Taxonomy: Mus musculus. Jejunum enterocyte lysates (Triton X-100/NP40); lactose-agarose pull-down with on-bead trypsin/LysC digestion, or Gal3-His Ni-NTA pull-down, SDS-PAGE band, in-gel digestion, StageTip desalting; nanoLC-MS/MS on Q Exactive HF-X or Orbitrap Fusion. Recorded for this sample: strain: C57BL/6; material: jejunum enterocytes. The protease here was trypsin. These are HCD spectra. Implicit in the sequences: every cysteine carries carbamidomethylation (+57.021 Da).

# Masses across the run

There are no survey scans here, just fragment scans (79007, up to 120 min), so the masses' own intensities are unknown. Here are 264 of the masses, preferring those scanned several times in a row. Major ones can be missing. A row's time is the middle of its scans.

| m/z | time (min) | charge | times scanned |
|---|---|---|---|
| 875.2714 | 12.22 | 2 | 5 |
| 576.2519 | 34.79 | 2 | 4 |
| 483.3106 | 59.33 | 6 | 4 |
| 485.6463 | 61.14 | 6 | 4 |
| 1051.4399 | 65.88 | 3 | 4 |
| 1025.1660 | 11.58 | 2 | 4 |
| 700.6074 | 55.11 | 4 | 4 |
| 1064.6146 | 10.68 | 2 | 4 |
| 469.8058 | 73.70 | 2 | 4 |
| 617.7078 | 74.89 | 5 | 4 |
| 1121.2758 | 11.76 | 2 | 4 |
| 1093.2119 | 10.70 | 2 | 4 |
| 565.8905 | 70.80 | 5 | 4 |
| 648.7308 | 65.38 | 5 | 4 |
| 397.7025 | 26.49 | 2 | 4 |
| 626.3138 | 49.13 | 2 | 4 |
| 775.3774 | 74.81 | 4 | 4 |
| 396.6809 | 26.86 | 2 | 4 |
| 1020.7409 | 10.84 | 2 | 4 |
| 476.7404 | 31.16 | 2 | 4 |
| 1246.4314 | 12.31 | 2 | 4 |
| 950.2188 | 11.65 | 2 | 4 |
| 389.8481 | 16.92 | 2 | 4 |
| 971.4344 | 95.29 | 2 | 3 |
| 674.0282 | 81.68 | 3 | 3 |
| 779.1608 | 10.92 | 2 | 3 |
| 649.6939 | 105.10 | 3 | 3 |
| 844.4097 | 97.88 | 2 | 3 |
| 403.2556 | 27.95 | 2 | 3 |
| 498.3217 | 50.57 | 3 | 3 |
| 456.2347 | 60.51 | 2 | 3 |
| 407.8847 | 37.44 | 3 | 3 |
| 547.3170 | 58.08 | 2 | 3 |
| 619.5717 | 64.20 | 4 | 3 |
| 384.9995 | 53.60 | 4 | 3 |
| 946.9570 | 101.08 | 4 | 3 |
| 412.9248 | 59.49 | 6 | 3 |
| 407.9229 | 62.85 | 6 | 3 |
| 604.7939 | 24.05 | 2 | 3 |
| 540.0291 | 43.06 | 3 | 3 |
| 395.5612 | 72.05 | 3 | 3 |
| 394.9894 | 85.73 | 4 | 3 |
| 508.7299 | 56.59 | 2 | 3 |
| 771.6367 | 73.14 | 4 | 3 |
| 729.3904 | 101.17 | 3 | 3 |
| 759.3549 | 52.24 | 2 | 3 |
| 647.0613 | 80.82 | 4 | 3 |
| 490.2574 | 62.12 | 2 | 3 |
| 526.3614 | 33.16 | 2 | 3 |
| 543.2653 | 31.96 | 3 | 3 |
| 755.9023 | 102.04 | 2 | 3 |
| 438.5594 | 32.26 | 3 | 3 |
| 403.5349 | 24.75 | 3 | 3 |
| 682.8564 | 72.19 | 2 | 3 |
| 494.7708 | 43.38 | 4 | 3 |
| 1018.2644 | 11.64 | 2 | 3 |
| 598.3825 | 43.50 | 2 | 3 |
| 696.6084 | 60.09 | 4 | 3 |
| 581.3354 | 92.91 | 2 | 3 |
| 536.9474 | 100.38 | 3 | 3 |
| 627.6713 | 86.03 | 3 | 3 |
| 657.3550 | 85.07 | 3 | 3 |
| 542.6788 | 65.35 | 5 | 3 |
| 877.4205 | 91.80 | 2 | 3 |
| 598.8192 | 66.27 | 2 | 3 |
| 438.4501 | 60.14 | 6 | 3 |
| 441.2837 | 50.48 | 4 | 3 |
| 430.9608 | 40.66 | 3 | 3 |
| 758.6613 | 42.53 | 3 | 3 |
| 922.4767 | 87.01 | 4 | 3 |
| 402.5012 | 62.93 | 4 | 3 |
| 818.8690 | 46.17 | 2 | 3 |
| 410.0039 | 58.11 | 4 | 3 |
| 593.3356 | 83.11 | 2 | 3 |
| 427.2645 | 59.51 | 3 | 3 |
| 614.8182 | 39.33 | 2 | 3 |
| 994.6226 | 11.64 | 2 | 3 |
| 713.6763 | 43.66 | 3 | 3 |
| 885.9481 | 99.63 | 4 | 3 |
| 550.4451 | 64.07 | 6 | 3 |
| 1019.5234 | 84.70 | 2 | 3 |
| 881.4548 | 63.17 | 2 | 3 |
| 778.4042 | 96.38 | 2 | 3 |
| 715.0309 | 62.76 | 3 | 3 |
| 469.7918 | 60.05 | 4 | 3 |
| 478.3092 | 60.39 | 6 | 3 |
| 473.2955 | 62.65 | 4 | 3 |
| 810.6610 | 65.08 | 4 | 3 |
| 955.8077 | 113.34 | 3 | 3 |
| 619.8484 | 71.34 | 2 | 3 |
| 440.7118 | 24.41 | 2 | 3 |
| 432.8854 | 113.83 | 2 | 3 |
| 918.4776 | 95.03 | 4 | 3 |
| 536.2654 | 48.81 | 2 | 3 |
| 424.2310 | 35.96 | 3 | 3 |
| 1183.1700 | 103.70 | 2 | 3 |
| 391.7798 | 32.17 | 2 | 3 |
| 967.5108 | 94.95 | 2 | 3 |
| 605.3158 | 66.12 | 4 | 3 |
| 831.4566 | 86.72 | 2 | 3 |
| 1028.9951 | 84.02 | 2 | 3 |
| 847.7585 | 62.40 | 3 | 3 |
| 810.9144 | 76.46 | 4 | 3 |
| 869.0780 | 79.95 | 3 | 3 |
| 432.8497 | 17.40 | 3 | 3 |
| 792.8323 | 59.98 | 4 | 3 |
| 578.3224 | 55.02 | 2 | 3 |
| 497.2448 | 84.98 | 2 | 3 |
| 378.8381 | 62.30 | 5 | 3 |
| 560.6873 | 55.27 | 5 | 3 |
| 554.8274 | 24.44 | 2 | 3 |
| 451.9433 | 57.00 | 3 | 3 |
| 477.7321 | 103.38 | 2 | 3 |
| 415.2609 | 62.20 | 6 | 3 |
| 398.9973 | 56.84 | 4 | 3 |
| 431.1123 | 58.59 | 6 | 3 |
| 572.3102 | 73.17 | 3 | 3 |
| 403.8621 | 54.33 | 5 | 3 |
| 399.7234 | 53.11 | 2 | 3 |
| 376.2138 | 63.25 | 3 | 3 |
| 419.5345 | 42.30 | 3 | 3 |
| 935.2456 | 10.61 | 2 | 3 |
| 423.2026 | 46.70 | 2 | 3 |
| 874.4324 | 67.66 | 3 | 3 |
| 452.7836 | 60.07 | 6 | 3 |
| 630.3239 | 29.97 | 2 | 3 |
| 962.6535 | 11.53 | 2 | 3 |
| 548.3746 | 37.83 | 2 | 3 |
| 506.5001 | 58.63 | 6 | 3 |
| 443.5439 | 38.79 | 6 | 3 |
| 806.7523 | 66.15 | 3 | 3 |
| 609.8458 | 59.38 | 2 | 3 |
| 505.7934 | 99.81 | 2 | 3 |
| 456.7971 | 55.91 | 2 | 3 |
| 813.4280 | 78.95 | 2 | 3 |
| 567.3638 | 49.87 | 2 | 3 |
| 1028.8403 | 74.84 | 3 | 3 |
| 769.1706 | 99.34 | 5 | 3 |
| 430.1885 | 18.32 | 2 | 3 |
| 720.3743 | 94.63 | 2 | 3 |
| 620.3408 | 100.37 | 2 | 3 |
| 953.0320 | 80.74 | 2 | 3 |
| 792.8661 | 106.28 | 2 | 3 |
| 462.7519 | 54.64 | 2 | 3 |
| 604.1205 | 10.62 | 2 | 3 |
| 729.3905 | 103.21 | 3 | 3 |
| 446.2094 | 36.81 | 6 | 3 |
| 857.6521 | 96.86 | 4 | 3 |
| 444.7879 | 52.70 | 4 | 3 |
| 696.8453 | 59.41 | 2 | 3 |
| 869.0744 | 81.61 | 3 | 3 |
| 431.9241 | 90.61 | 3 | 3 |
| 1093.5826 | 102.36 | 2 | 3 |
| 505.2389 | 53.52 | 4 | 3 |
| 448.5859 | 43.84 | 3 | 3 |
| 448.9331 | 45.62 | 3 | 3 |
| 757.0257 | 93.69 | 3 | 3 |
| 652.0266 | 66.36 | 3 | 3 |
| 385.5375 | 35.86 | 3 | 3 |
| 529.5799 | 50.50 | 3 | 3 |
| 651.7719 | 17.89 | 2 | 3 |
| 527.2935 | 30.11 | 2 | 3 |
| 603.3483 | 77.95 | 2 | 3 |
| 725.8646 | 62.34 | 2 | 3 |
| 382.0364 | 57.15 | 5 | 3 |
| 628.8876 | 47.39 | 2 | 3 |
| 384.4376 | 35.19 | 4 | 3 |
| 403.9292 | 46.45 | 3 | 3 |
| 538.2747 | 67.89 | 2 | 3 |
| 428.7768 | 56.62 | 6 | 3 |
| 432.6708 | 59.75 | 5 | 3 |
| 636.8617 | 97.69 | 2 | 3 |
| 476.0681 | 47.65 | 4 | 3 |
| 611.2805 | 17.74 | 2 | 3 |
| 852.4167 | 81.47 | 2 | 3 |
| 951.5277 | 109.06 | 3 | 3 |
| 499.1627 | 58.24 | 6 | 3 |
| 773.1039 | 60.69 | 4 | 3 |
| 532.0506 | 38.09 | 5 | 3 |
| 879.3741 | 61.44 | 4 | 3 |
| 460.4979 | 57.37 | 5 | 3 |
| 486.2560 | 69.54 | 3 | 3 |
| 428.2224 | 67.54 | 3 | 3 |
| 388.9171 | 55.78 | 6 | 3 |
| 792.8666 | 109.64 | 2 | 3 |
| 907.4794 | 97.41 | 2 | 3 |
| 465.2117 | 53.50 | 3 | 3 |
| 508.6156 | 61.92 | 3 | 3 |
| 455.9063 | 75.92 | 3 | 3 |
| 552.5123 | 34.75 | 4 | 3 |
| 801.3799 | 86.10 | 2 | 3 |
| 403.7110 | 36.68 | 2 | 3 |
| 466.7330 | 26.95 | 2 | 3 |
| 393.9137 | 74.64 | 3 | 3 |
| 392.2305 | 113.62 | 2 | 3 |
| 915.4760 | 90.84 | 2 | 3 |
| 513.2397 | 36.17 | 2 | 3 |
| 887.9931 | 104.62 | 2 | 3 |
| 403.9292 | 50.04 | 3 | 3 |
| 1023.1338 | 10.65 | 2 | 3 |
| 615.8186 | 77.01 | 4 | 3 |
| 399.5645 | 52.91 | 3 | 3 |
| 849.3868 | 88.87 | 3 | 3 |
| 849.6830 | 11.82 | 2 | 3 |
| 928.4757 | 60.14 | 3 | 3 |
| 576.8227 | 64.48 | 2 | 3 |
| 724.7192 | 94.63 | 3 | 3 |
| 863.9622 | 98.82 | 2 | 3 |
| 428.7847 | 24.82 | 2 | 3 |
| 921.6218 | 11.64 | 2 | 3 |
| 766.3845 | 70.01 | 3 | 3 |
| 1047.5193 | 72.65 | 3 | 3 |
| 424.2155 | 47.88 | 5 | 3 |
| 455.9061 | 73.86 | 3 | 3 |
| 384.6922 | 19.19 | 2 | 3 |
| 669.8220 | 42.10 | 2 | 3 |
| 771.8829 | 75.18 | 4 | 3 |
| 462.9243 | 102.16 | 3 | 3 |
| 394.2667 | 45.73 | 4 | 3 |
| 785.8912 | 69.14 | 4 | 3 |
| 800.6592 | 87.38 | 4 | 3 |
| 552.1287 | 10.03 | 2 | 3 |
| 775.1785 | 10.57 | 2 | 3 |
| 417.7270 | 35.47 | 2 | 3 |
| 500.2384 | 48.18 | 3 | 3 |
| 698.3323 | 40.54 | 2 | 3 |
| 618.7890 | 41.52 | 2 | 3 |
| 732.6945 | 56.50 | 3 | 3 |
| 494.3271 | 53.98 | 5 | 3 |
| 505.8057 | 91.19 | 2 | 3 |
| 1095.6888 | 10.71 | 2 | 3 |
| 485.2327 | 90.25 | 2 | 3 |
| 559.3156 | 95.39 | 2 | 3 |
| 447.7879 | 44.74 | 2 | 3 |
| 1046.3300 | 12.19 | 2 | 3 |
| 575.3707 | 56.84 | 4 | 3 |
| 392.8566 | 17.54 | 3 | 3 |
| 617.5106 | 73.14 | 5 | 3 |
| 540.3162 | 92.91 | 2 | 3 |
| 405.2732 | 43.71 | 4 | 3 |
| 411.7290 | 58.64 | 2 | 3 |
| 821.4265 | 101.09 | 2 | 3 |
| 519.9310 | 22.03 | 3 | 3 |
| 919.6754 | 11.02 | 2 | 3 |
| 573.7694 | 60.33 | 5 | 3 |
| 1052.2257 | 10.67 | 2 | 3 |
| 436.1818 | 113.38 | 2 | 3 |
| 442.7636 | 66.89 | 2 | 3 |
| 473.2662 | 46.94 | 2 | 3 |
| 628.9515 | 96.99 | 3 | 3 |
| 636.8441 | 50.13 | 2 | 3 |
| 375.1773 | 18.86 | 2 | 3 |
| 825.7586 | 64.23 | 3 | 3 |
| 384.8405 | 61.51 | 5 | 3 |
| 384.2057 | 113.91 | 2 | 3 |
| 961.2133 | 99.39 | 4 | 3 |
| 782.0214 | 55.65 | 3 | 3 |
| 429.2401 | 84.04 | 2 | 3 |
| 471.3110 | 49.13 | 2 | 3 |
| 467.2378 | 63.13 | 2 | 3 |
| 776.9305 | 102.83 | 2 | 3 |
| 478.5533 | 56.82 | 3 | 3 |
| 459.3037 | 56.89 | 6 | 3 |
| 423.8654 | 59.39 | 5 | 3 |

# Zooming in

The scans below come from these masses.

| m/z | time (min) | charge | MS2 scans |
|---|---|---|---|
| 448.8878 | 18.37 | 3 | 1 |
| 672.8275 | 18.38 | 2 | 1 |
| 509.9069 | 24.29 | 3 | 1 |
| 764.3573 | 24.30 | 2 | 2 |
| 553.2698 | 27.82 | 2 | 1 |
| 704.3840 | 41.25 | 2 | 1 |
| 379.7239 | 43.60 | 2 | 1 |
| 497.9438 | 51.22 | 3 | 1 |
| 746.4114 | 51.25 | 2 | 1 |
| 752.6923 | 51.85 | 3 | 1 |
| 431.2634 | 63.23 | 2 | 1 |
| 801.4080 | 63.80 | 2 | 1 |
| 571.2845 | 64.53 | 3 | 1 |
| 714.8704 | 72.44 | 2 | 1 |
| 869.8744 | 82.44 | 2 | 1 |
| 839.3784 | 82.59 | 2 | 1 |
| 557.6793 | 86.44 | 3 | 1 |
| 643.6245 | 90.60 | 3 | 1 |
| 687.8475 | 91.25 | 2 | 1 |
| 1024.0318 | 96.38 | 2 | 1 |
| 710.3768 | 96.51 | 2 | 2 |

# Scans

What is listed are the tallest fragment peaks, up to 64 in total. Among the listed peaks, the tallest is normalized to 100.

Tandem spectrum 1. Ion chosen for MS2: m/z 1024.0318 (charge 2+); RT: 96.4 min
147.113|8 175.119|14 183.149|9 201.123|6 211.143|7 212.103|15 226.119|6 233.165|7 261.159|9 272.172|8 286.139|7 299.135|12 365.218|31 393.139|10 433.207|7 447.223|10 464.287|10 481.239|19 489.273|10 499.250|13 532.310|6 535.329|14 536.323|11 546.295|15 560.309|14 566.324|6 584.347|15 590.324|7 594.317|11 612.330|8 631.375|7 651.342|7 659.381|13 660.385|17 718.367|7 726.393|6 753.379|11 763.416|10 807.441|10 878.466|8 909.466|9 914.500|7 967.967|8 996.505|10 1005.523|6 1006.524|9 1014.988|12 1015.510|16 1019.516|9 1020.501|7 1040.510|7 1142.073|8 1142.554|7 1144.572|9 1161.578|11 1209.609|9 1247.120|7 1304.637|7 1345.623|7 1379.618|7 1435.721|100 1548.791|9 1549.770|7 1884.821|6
Ions assigned: {"175.119": "y1+", "272.172": "y2+", "763.416": "y6+", "1005.523": "y8+", "1209.609": "y10+", "1435.721": "y12+", "718.367": "y12++", "1548.791": "y13+", "211.143": "b2+", "499.250": "b5+", "612.330": "b6+", "481.239": "b5-H2O+", "594.317": "b6-H2O+", "183.149": "a2+", "1015.510": "precursor-NH3++", "299.135": "PNS internal", "447.223": "GFEL internal"}
Assignment: LPNSSLPEGFELYSQLPR (confidence 0.90)

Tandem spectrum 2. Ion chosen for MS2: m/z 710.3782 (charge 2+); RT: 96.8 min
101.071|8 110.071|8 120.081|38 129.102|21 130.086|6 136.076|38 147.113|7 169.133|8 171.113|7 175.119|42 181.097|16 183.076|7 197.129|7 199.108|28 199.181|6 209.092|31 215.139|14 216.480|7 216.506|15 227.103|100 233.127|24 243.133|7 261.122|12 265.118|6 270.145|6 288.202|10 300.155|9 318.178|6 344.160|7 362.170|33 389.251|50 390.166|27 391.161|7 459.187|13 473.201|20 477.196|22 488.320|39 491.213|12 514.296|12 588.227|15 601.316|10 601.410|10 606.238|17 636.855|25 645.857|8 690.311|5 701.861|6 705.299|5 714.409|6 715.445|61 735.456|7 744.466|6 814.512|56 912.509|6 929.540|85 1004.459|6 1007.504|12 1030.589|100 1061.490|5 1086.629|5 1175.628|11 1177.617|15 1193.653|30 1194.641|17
Ions assigned: {"175.119": "y1+", "288.202": "y2+", "389.251": "y3+", "488.320": "y4+", "715.445": "y6+", "814.512": "y7+", "929.540": "y8+", "1030.589": "y9+", "1193.653": "y10+", "645.857": "y11++", "227.103": "b2+", "390.166": "b3+", "491.213": "b4+", "606.238": "b5+", "912.509": "y8-NH3+", "636.855": "y11-H2O++", "209.092": "b2-H2O+", "473.201": "b4-H2O+", "588.227": "b5-H2O+", "199.108": "a2+", "362.170": "a3+", "701.861": "precursor-NH3++", "197.129": "TI-H2O internal", "215.139": "TI internal", "233.127": "PY-CO internal", "261.122": "PY internal", "265.118": "YT internal", "477.196": "PYTD internal", "690.311": "PYTDVN internal", "136.076": "imm. Y"}
Assignment: (fo)-TPYTDVNIVTIR (confidence 0.85) or another sequence or form (confidence 0.15)

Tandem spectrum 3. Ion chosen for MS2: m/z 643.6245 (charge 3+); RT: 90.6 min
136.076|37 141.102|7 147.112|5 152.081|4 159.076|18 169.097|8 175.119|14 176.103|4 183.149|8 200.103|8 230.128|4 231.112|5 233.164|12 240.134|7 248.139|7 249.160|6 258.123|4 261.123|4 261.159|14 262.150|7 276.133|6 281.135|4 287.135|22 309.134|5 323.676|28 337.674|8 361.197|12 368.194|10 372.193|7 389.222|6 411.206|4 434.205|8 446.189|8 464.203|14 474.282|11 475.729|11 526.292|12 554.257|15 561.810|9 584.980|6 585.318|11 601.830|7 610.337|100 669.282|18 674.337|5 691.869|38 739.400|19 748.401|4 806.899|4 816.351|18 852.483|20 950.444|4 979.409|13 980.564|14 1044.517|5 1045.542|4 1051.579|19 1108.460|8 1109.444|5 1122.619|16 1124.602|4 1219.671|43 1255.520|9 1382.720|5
Ions assigned: {"175.119": "y1+", "262.150": "y2+", "554.257": "y4+", "669.282": "y5+", "816.351": "y6+", "979.409": "y7+", "1108.460": "y8+", "1255.520": "y9+", "464.203": "b3+", "281.135": "b4++", "674.337": "b5+", "337.674": "b5++", "411.206": "b6++", "950.444": "b7+", "475.729": "b7++", "309.134": "b2-H2O+", "446.189": "b3-H2O+", "152.081": "a1+", "136.076": "imm. Y"}
Assignment: (ac)-HFHPLFEYFDYESR (confidence 0.75) or another sequence or form (confidence 0.25)

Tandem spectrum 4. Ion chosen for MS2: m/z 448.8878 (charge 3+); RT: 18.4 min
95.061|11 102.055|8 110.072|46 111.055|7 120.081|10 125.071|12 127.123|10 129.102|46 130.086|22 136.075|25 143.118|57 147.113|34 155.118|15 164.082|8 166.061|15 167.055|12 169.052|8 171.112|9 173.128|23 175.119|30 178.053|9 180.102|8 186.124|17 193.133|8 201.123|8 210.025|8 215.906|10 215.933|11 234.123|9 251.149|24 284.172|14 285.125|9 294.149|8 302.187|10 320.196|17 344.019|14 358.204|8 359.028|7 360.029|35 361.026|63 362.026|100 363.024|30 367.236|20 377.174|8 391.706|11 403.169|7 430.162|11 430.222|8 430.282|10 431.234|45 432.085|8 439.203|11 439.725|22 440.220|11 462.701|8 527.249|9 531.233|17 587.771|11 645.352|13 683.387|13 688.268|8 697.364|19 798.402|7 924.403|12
Ions assigned: {"147.113": "y1+", "284.172": "y2+", "688.268": "y5+", "924.403": "y7+", "462.701": "y7++", "531.233": "y8++", "587.771": "y9++", "171.112": "b2+", "129.102": "y1-H2O+", "130.086": "y1-NH3+", "320.196": "b6-H2O++", "143.118": "a2+", "102.055": "imm. E", "110.072": "imm. H"}
Assignment: GIIHHVCDEHK (confidence 0.99)

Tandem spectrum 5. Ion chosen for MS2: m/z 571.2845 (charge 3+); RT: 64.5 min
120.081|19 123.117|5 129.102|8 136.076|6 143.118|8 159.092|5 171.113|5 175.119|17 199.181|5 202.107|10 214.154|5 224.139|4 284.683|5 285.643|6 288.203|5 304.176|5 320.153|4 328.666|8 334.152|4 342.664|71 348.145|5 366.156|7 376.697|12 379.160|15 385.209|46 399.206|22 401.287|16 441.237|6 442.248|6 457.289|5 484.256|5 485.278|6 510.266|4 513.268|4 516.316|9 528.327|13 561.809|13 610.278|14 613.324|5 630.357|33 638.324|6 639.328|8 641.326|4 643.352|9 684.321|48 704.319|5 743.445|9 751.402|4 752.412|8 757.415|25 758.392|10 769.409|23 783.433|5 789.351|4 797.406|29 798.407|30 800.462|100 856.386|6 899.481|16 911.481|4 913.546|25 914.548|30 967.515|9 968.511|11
Ions assigned: {"457.289": "y4+", "528.327": "y5+", "643.352": "y6+", "366.156": "b2+", "610.278": "b4+", "379.160": "b5++", "856.386": "b6+", "129.102": "y1-H2O+", "348.145": "b2-H2O+", "120.081": "imm. F", "159.092": "imm. W"}
Assignment: (ac)-HWPFM(ox)VVNDAGRPK (confidence 0.35) or another sequence or form (confidence 0.65)

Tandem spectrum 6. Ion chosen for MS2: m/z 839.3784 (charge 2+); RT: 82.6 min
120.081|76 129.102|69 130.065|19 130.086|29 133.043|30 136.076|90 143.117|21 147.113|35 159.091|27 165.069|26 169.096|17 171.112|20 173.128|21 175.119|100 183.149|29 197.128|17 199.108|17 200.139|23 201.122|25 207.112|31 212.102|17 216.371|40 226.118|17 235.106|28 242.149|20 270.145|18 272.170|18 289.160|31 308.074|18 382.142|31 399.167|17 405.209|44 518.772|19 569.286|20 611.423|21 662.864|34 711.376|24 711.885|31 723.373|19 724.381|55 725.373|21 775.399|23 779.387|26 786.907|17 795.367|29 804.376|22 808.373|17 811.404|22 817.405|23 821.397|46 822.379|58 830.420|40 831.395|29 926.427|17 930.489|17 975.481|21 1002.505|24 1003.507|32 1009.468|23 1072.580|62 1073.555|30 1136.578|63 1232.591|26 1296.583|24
Ions assigned: {"175.119": "y1+", "289.160": "y3+", "779.387": "y7+", "926.427": "y8+", "1136.578": "y10+", "1296.583": "y11+", "235.106": "b2+", "382.142": "b3+", "207.112": "a2+", "120.081": "imm. F", "133.043": "imm. C(cam)", "136.076": "imm. Y"}
Assignment: AYM(ox)CPLM(ox)TFIEGGR (confidence 0.90)

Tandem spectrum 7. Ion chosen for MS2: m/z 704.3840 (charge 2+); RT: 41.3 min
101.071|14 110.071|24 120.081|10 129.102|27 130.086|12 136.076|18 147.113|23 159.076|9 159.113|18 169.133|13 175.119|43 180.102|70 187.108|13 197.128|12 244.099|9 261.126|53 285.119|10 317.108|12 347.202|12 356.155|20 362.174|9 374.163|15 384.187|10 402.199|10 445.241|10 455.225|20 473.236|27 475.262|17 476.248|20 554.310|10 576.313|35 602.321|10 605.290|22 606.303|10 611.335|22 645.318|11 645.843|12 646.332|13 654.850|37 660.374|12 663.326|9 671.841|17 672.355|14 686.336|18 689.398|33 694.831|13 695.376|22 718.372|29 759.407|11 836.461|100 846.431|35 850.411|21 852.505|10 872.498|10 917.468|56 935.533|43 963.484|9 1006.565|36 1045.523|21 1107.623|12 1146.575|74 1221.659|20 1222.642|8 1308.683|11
Ions assigned: {"175.119": "y1+", "475.262": "y4+", "576.313": "y5+", "689.398": "y6+", "836.461": "y7+", "935.533": "y8+", "1006.565": "y9+", "1107.623": "y10+", "554.310": "y10++", "1221.659": "y12+", "611.335": "y12++", "1308.683": "y13+", "654.850": "y13++", "187.108": "b2+", "402.199": "b5+", "473.236": "b6+", "602.321": "y12-H2O++", "645.843": "y13-H2O++", "646.332": "y13-NH3++", "384.187": "b5-H2O+", "455.225": "b6-H2O+", "159.113": "a2+", "445.241": "a6+", "695.376": "precursor-H2O++", "159.076": "GT internal", "120.081": "imm. F"}
Assignment: VSGGTAVFITGKDR (confidence 0.99)

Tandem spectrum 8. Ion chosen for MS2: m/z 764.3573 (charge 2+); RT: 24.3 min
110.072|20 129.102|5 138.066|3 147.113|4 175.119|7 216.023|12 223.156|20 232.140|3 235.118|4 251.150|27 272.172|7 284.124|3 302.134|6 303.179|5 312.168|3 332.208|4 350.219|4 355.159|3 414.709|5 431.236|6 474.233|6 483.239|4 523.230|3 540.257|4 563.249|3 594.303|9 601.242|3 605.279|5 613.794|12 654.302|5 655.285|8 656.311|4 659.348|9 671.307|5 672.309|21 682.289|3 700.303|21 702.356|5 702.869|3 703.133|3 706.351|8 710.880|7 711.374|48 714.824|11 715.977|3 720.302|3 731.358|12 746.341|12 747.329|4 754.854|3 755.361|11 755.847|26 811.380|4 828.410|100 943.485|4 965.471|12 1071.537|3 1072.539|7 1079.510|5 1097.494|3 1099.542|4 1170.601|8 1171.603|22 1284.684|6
Ions assigned: {"175.119": "y1+", "232.140": "y2+", "303.179": "y3+", "431.236": "y4+", "594.303": "y5+", "731.358": "y6+", "828.410": "y7+", "414.709": "y7++", "965.471": "y8+", "483.239": "y8++", "1079.510": "y9+", "540.257": "y9++", "613.794": "y10++", "671.307": "y11++", "714.824": "y12++", "302.134": "b3+", "563.249": "b5+", "700.303": "b6+", "811.380": "y7-NH3+", "605.279": "y10-NH3++", "284.124": "b3-H2O+", "682.289": "b6-H2O+", "672.309": "a6+", "755.847": "precursor-NH3++", "235.118": "HP internal", "654.302": "PHYQAG internal", "110.072": "imm. H"}
Assignment: VSDFNHPHYQAGR (confidence 0.99)

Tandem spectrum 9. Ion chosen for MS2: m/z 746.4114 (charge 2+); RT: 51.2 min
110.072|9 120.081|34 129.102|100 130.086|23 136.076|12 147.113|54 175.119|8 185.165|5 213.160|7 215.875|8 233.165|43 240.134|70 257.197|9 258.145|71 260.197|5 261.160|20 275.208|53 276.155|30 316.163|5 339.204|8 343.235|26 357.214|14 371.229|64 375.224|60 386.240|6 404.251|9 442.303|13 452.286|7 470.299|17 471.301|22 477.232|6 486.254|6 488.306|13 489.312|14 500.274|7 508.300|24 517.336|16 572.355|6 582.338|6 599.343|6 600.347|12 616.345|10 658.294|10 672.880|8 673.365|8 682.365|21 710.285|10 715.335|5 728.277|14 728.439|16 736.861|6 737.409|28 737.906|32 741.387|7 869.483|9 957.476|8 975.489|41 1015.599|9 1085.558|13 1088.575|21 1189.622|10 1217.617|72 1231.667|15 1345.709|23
Ions assigned: {"147.113": "y1+", "275.208": "y2+", "404.251": "y3+", "517.336": "y4+", "1015.599": "y8+", "508.300": "y8++", "1231.667": "y10+", "672.880": "y11++", "261.160": "b2+", "477.232": "b4+", "975.489": "b8+", "1088.575": "b9+", "1217.617": "b10+", "1345.709": "b11+", "673.365": "b11++", "129.102": "y1-H2O+", "130.086": "y1-NH3+", "257.197": "y2-H2O+", "386.240": "y3-H2O+", "957.476": "b8-H2O+", "233.165": "a2+", "1189.622": "a10+", "737.409": "precursor-H2O++", "737.906": "precursor-NH3++", "240.134": "EK-H2O internal", "258.145": "EK internal", "371.229": "IEK internal", "486.254": "DIEK internal", "120.081": "imm. F"}
Assignment: FLTDLRNDIEKK (confidence 0.99)

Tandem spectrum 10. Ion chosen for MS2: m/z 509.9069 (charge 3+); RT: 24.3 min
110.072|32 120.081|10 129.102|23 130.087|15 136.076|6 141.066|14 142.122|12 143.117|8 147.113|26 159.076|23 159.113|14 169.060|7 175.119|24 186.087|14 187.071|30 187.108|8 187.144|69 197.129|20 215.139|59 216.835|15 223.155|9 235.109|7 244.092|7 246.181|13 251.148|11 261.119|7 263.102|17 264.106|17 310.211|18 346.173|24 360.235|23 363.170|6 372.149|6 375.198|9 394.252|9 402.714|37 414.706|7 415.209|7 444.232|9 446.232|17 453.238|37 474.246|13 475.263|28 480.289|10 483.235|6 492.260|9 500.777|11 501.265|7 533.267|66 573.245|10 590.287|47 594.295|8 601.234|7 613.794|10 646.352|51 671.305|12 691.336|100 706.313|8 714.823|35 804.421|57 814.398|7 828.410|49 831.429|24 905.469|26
Same neutral mass as scan 8, at another charge and at about the same time. Recurring here: that scan's y1+, y5+, y7+, y7++, y8++, y10++, y11++ and y12++.
Ions assigned: {"175.119": "y1+", "594.295": "y5+", "828.410": "y7+", "414.706": "y7++", "483.235": "y8++", "613.794": "y10++", "671.305": "y11++", "714.823": "y12++", "187.108": "b2+", "706.313": "y12-NH3++", "159.113": "a2+", "110.072": "imm. H", "120.081": "imm. F", "136.076": "imm. Y", "415.209": "y7++ isotope"}
Assignment: VSDFNHPHYQAGR (confidence 0.99)

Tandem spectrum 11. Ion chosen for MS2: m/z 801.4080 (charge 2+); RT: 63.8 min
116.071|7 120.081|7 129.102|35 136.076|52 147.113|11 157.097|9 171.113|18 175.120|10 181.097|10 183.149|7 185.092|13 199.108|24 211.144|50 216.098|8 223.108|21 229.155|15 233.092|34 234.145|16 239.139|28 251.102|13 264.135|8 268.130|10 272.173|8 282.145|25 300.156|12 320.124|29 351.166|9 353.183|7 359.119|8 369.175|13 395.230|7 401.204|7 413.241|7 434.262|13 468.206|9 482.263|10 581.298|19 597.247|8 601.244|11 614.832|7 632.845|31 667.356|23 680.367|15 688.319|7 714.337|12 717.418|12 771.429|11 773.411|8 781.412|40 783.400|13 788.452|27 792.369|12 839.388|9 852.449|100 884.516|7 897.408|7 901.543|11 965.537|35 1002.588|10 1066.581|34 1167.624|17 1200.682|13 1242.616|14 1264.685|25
Ions assigned: {"147.113": "y1+", "234.145": "y2+", "434.262": "y4+", "581.298": "y5+", "680.367": "y6+", "781.412": "y7+", "852.449": "y8+", "965.537": "y9+", "1066.581": "y10+", "1167.624": "y11+", "1264.685": "y12+", "632.845": "y12++", "251.102": "b2+", "129.102": "y1-H2O+", "717.418": "y7-CH4SO+", "788.452": "y8-CH4SO+", "1002.588": "y10-CH4SO+", "1200.682": "y12-CH4SO+", "667.356": "y13-H2O++", "233.092": "b2-H2O+", "320.124": "b3-H2O+", "223.108": "a2+", "157.097": "SP-CO internal", "171.113": "PT-CO internal", "181.097": "PT-H2O internal", "185.092": "SP internal", "199.108": "PT internal", "282.145": "PTT-H2O internal", "300.156": "PTT internal", "413.241": "PTTI internal", "136.076": "imm. Y"}
Assignment: YSSPTTIATVM(ox)SLSK (confidence 0.99)

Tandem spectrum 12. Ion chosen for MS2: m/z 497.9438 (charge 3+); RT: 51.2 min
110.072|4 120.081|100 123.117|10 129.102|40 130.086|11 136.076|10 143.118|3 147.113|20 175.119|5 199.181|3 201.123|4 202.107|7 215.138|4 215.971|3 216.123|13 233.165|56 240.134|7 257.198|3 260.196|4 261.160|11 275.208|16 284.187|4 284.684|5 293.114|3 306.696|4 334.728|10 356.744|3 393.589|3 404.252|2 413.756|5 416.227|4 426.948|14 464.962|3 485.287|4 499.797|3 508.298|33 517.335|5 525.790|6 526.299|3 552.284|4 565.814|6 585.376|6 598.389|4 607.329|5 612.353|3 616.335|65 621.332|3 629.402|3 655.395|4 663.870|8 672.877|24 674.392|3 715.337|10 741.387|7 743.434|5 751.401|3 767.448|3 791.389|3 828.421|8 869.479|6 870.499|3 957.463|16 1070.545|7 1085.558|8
Same neutral mass as scan 9, at another charge and at about the same time. The peaks in common include scan 9's b2+, y1+, y2+, y3+, y4+, y8++ and y11++.
Ions assigned: {"147.113": "y1+", "275.208": "y2+", "404.252": "y3+", "517.335": "y4+", "508.298": "y8++", "565.814": "y9++", "616.335": "y10++", "672.877": "y11++", "261.160": "b2+", "129.102": "y1-H2O+", "130.086": "y1-NH3+", "257.198": "y2-H2O+", "607.329": "y10-H2O++", "663.870": "y11-H2O++", "233.165": "a2+", "215.138": "LT internal", "120.081": "imm. F"}
Assignment: FLTDLRNDIEKK (confidence 0.99)

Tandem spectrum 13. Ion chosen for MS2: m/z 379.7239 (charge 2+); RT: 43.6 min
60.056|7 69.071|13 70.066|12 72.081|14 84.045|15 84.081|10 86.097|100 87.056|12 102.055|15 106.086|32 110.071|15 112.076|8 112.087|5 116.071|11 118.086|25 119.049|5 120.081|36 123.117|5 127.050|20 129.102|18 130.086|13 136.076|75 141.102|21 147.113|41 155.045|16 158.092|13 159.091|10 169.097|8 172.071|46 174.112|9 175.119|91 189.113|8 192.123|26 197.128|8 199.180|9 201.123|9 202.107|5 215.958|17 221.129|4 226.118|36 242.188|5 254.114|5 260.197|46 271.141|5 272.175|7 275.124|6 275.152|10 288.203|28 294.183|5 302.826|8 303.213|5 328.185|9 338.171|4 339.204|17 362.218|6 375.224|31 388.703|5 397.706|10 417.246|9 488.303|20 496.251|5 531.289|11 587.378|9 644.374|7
Ions assigned: {"147.113": "y1+", "260.197": "y2+", "375.224": "y3+", "488.303": "y4+", "587.378": "y5+", "172.071": "b2+", "271.141": "b3+", "129.102": "y1-H2O+", "130.086": "y1-NH3+", "242.188": "y2-H2O+", "155.045": "b2-NH3+", "254.114": "b3-NH3+", "328.185": "VLD internal", "72.081": "imm. V", "84.081": "imm. K-NH3", "86.097": "imm. L/I", "87.056": "imm. N"}
Assignment: GNVLDIK (confidence 0.99)

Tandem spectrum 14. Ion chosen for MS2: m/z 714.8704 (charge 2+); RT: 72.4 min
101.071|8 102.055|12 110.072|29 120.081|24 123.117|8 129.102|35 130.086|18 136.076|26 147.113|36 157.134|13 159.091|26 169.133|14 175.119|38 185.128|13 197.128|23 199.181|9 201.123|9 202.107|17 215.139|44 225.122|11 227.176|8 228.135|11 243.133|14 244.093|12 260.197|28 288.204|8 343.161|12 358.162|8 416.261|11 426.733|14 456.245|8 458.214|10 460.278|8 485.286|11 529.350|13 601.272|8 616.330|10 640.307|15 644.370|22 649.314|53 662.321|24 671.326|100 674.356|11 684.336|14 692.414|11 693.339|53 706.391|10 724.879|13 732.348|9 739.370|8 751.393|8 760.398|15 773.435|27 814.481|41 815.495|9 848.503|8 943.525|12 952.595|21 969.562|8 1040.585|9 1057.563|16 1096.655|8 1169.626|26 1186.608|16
Ions assigned: {"175.119": "y1+", "288.204": "y2+", "416.261": "y3+", "529.350": "y4+", "644.370": "y5+", "814.481": "y7+", "943.525": "y8+", "1057.563": "y9+", "1186.608": "y10+", "243.133": "b2+", "225.122": "b2-H2O+", "102.055": "a1+", "215.139": "a2+", "101.071": "imm. Q"}
Assignment: EIENEGLDIQLR (confidence 0.99)

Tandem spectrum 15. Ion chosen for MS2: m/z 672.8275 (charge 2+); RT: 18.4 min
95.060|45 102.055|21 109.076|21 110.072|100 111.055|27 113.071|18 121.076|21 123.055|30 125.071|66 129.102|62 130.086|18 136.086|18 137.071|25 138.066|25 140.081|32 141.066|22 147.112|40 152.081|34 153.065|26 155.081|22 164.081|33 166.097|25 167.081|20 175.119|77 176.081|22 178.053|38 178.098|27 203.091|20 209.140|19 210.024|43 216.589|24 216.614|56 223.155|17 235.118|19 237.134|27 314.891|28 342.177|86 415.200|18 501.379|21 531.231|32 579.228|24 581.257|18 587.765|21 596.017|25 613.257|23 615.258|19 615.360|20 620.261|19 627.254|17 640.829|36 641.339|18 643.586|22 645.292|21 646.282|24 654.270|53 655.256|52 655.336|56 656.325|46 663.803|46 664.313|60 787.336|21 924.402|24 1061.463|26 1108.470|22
Same neutral mass as scan 4, in a different charge state and at about the same time. The peaks in common include scan 4's y1+, y7+, y8++ and y9++.
Ions assigned: {"147.112": "y1+", "787.336": "y6+", "924.402": "y7+", "531.231": "y8++", "587.765": "y9++", "1061.463": "b9+", "129.102": "y1-H2O+", "130.086": "y1-NH3+", "664.313": "precursor-NH3++", "102.055": "imm. E", "110.072": "imm. H"}
Assignment: GIIHHVCDEHK (confidence 0.99)

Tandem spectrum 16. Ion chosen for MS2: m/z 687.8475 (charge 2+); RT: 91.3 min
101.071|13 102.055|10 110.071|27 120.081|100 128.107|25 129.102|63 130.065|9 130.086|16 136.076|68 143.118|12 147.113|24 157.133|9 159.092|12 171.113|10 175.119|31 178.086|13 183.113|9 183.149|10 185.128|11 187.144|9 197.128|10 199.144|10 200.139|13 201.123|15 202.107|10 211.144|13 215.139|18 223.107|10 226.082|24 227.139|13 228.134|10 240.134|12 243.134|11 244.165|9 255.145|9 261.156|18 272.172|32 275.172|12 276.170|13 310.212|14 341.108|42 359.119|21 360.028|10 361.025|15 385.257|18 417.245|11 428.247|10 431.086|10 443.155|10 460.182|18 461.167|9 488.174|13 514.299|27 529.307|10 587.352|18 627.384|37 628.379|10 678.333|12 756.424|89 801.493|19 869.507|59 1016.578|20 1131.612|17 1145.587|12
Ions assigned: {"175.119": "y1+", "272.172": "y2+", "385.257": "y3+", "514.299": "y4+", "627.384": "y5+", "756.424": "y6+", "869.507": "y7+", "1016.578": "y8+", "1131.612": "y9+", "359.119": "b3+", "255.145": "y2-NH3+", "226.082": "b2-H2O+", "341.108": "b3-H2O+", "488.174": "b4-H2O+", "102.055": "a1+", "183.149": "LP-CO internal", "211.144": "LP internal", "215.139": "IE-CO internal", "243.134": "IE internal", "120.081": "imm. F"}
Assignment: ENDFIEIELPR (confidence 0.99)

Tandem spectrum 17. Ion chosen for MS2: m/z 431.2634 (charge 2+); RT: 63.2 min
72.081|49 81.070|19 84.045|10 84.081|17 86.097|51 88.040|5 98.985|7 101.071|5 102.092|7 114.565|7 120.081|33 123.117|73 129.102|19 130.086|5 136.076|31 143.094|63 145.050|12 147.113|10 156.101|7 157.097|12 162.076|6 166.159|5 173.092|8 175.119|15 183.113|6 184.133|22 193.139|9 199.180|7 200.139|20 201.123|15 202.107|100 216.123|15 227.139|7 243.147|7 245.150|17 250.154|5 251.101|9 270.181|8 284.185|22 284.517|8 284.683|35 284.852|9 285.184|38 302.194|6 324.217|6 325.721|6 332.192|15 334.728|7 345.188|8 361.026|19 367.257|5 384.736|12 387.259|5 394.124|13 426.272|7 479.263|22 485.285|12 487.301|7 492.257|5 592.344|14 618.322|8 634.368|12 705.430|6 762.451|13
Ions assigned: {"147.113": "y1+", "332.192": "y4+", "479.263": "y5+", "592.344": "y6+", "705.430": "y7+", "762.451": "y8+", "157.097": "b2+", "270.181": "b3+", "130.086": "y1-NH3+", "200.139": "y2-H2O+", "201.123": "y2-NH3+", "129.102": "a2+", "72.081": "imm. V", "84.081": "imm. K-NH3", "86.097": "imm. L/I", "120.081": "imm. F"}
Assignment: VGLLFGGAK (confidence 0.99)

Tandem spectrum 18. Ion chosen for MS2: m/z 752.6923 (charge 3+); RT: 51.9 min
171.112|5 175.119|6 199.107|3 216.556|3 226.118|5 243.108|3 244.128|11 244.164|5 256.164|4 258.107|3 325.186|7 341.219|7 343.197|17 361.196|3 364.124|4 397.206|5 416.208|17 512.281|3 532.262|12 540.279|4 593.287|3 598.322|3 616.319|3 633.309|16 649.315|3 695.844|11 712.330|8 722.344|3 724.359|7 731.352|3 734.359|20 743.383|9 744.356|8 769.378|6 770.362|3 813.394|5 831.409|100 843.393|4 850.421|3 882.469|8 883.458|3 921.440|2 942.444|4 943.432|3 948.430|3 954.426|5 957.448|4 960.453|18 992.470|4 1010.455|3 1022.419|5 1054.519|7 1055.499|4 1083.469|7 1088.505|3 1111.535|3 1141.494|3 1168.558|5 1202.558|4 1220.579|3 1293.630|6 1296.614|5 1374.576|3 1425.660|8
Ions assigned: {"175.119": "y1+", "361.196": "y2+", "532.262": "y4+", "633.309": "y5+", "734.359": "y6+", "831.409": "y7+", "416.208": "y7++", "960.453": "y8+", "1088.505": "y9+", "1202.558": "y11+", "744.356": "y14++", "957.448": "y20++", "244.128": "b2+", "343.197": "b3+", "598.322": "b6+", "769.378": "b9+", "882.469": "b10+", "1054.519": "b12+", "1111.535": "b13+", "1168.558": "b14+", "1296.614": "b15+", "1425.660": "b16+", "948.430": "b21++", "813.394": "y7-H2O+", "942.444": "y8-H2O+", "943.432": "y8-NH3+", "226.118": "b2-H2O+", "325.186": "b3-H2O+", "171.112": "GI internal", "199.107": "PT internal", "243.108": "GGQ internal", "258.107": "QE internal"}
Assignment: DKVPSAGGGIGDGGQEPTTGNWR (confidence 0.99)

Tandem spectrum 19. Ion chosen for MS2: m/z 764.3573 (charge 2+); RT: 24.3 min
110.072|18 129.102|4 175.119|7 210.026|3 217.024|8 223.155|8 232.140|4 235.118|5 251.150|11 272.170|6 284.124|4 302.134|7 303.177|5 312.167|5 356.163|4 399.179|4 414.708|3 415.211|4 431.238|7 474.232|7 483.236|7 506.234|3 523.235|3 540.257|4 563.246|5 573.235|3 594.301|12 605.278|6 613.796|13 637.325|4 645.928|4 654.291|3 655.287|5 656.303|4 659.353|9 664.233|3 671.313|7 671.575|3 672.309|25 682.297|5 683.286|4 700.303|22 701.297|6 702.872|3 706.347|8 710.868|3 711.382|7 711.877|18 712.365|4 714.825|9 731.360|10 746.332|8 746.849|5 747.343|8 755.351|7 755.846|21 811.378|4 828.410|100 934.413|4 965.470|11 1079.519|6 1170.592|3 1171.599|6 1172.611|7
The same precursor as scan 8 and at about the same time. The peaks in common include that scan's y7++, y8+, y8++, y9+, y9++, y10++, y11++ and y12++.
Ions assigned: {"175.119": "y1+", "232.140": "y2+", "303.177": "y3+", "431.238": "y4+", "594.301": "y5+", "731.360": "y6+", "828.410": "y7+", "414.708": "y7++", "965.470": "y8+", "483.236": "y8++", "1079.519": "y9+", "540.257": "y9++", "613.796": "y10++", "671.313": "y11++", "714.825": "y12++", "302.134": "b3+", "563.246": "b5+", "700.303": "b6+", "399.179": "b7++", "934.413": "b8+", "811.378": "y7-NH3+", "605.278": "y10-NH3++", "284.124": "b3-H2O+", "682.297": "b6-H2O+", "683.286": "b6-NH3+", "672.309": "a6+", "755.351": "precursor-H2O++", "755.846": "precursor-NH3++", "235.118": "HP internal", "110.072": "imm. H"}
Assignment: VSDFNHPHYQAGR (confidence 0.99)

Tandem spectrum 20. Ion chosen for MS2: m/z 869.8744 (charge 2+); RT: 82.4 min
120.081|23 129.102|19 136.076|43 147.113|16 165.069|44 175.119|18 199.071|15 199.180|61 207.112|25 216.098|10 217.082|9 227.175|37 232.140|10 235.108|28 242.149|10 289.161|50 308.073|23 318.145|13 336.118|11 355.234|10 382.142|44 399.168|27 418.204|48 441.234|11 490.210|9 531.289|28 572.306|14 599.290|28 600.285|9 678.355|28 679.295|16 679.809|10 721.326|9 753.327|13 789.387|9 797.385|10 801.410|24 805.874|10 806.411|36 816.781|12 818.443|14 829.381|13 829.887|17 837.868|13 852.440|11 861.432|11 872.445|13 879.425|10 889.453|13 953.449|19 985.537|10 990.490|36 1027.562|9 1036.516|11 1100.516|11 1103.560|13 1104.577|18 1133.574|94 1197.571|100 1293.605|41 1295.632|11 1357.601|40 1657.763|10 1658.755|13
Ions assigned: {"175.119": "y1+", "232.140": "y2+", "289.161": "y3+", "418.204": "y4+", "531.289": "y5+", "678.355": "y6+", "806.411": "y7+", "953.449": "y8+", "1100.516": "y9+", "1197.571": "y10+", "599.290": "y10++", "1357.601": "y11+", "235.108": "b2+", "382.142": "b3+", "789.387": "y7-NH3+", "889.453": "y8-CH4SO+", "1036.516": "y9-CH4SO+", "1133.574": "y10-CH4SO+", "1293.605": "y11-CH4SO+", "318.145": "b3-CH4SO+", "207.112": "a2+", "837.868": "precursor-CH4SO++", "308.073": "M(ox)C internal", "120.081": "imm. F", "136.076": "imm. Y"}
Assignment: AYM(ox)CPFM(ox)QFIEGGR (confidence 0.99)

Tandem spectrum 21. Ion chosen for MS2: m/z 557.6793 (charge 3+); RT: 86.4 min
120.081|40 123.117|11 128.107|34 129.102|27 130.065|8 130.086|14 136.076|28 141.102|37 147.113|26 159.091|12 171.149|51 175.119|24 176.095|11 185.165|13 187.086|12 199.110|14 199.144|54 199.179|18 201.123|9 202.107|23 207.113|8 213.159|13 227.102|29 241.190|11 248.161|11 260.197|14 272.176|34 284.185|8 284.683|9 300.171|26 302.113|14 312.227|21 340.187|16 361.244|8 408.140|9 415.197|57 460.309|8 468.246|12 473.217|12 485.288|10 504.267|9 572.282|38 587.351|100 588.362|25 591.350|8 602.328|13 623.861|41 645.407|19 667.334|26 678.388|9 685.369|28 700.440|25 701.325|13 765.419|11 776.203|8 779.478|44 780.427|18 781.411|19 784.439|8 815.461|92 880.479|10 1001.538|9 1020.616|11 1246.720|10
Ions assigned: {"147.113": "y1+", "779.478": "y7+", "1020.616": "y9+", "1246.720": "y11+", "623.861": "y11++", "199.144": "b2+", "312.227": "b3+", "129.102": "y1-H2O+", "130.086": "y1-NH3+", "201.123": "y2-NH3+", "171.149": "a2+", "340.187": "LPE internal", "468.246": "PELQ internal"}
Assignment: VVLLPELQPHLTLAK (confidence 0.90)

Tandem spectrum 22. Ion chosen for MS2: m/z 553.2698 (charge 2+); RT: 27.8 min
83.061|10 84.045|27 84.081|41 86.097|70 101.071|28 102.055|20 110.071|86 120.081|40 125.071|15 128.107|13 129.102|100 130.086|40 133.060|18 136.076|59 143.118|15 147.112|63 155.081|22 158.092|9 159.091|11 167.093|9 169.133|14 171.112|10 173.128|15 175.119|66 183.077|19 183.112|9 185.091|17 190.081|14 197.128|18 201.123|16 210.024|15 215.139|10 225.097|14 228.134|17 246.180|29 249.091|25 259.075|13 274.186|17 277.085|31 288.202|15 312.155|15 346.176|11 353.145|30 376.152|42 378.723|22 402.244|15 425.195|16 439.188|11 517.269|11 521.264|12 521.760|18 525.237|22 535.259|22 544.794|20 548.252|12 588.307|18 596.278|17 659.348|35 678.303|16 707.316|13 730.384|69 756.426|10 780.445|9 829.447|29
Ions assigned: {"175.119": "y1+", "402.244": "y3+", "517.269": "y4+", "588.307": "y5+", "659.348": "y6+", "730.384": "y7+", "829.447": "y8+", "277.085": "b2+", "376.152": "b3+", "158.092": "y1-NH3+", "259.075": "b2-H2O+", "312.155": "b3-CH4SO+", "249.091": "a2+", "521.264": "precursor-CH4SO++", "84.045": "imm. E-H2O", "101.071": "imm. Q", "102.055": "imm. E"}
Assignment: M(ox)EVAAADVQR (confidence 0.99)

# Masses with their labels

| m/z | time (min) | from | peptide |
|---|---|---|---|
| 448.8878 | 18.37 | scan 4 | GIIHHVCDEHK |
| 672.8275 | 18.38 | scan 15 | GIIHHVCDEHK |
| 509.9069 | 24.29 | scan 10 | VSDFNHPHYQAGR |
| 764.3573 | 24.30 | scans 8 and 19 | VSDFNHPHYQAGR |
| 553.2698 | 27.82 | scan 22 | M(ox)EVAAADVQR |
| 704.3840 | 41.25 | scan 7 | VSGGTAVFITGKDR |
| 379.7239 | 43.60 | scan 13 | GNVLDIK |
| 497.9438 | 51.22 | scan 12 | FLTDLRNDIEKK |
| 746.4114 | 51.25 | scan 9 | FLTDLRNDIEKK |
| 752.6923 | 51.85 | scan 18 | DKVPSAGGGIGDGGQEPTTGNWR |
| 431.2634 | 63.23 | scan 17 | VGLLFGGAK |
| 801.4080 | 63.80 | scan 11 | YSSPTTIATVM(ox)SLSK |
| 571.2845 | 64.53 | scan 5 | (ac)-HWPFM(ox)VVNDAGRPK (only a guess) |
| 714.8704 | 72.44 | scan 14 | EIENEGLDIQLR |
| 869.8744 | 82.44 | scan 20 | AYM(ox)CPFM(ox)QFIEGGR |
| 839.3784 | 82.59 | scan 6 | AYM(ox)CPLM(ox)TFIEGGR |
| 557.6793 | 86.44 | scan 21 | VVLLPELQPHLTLAK |
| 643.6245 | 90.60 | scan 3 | (ac)-HFHPLFEYFDYESR (uncertain) |
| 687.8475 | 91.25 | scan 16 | ENDFIEIELPR |
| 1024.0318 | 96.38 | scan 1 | LPNSSLPEGFELYSQLPR |
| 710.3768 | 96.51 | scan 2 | (fo)-TPYTDVNIVTIR |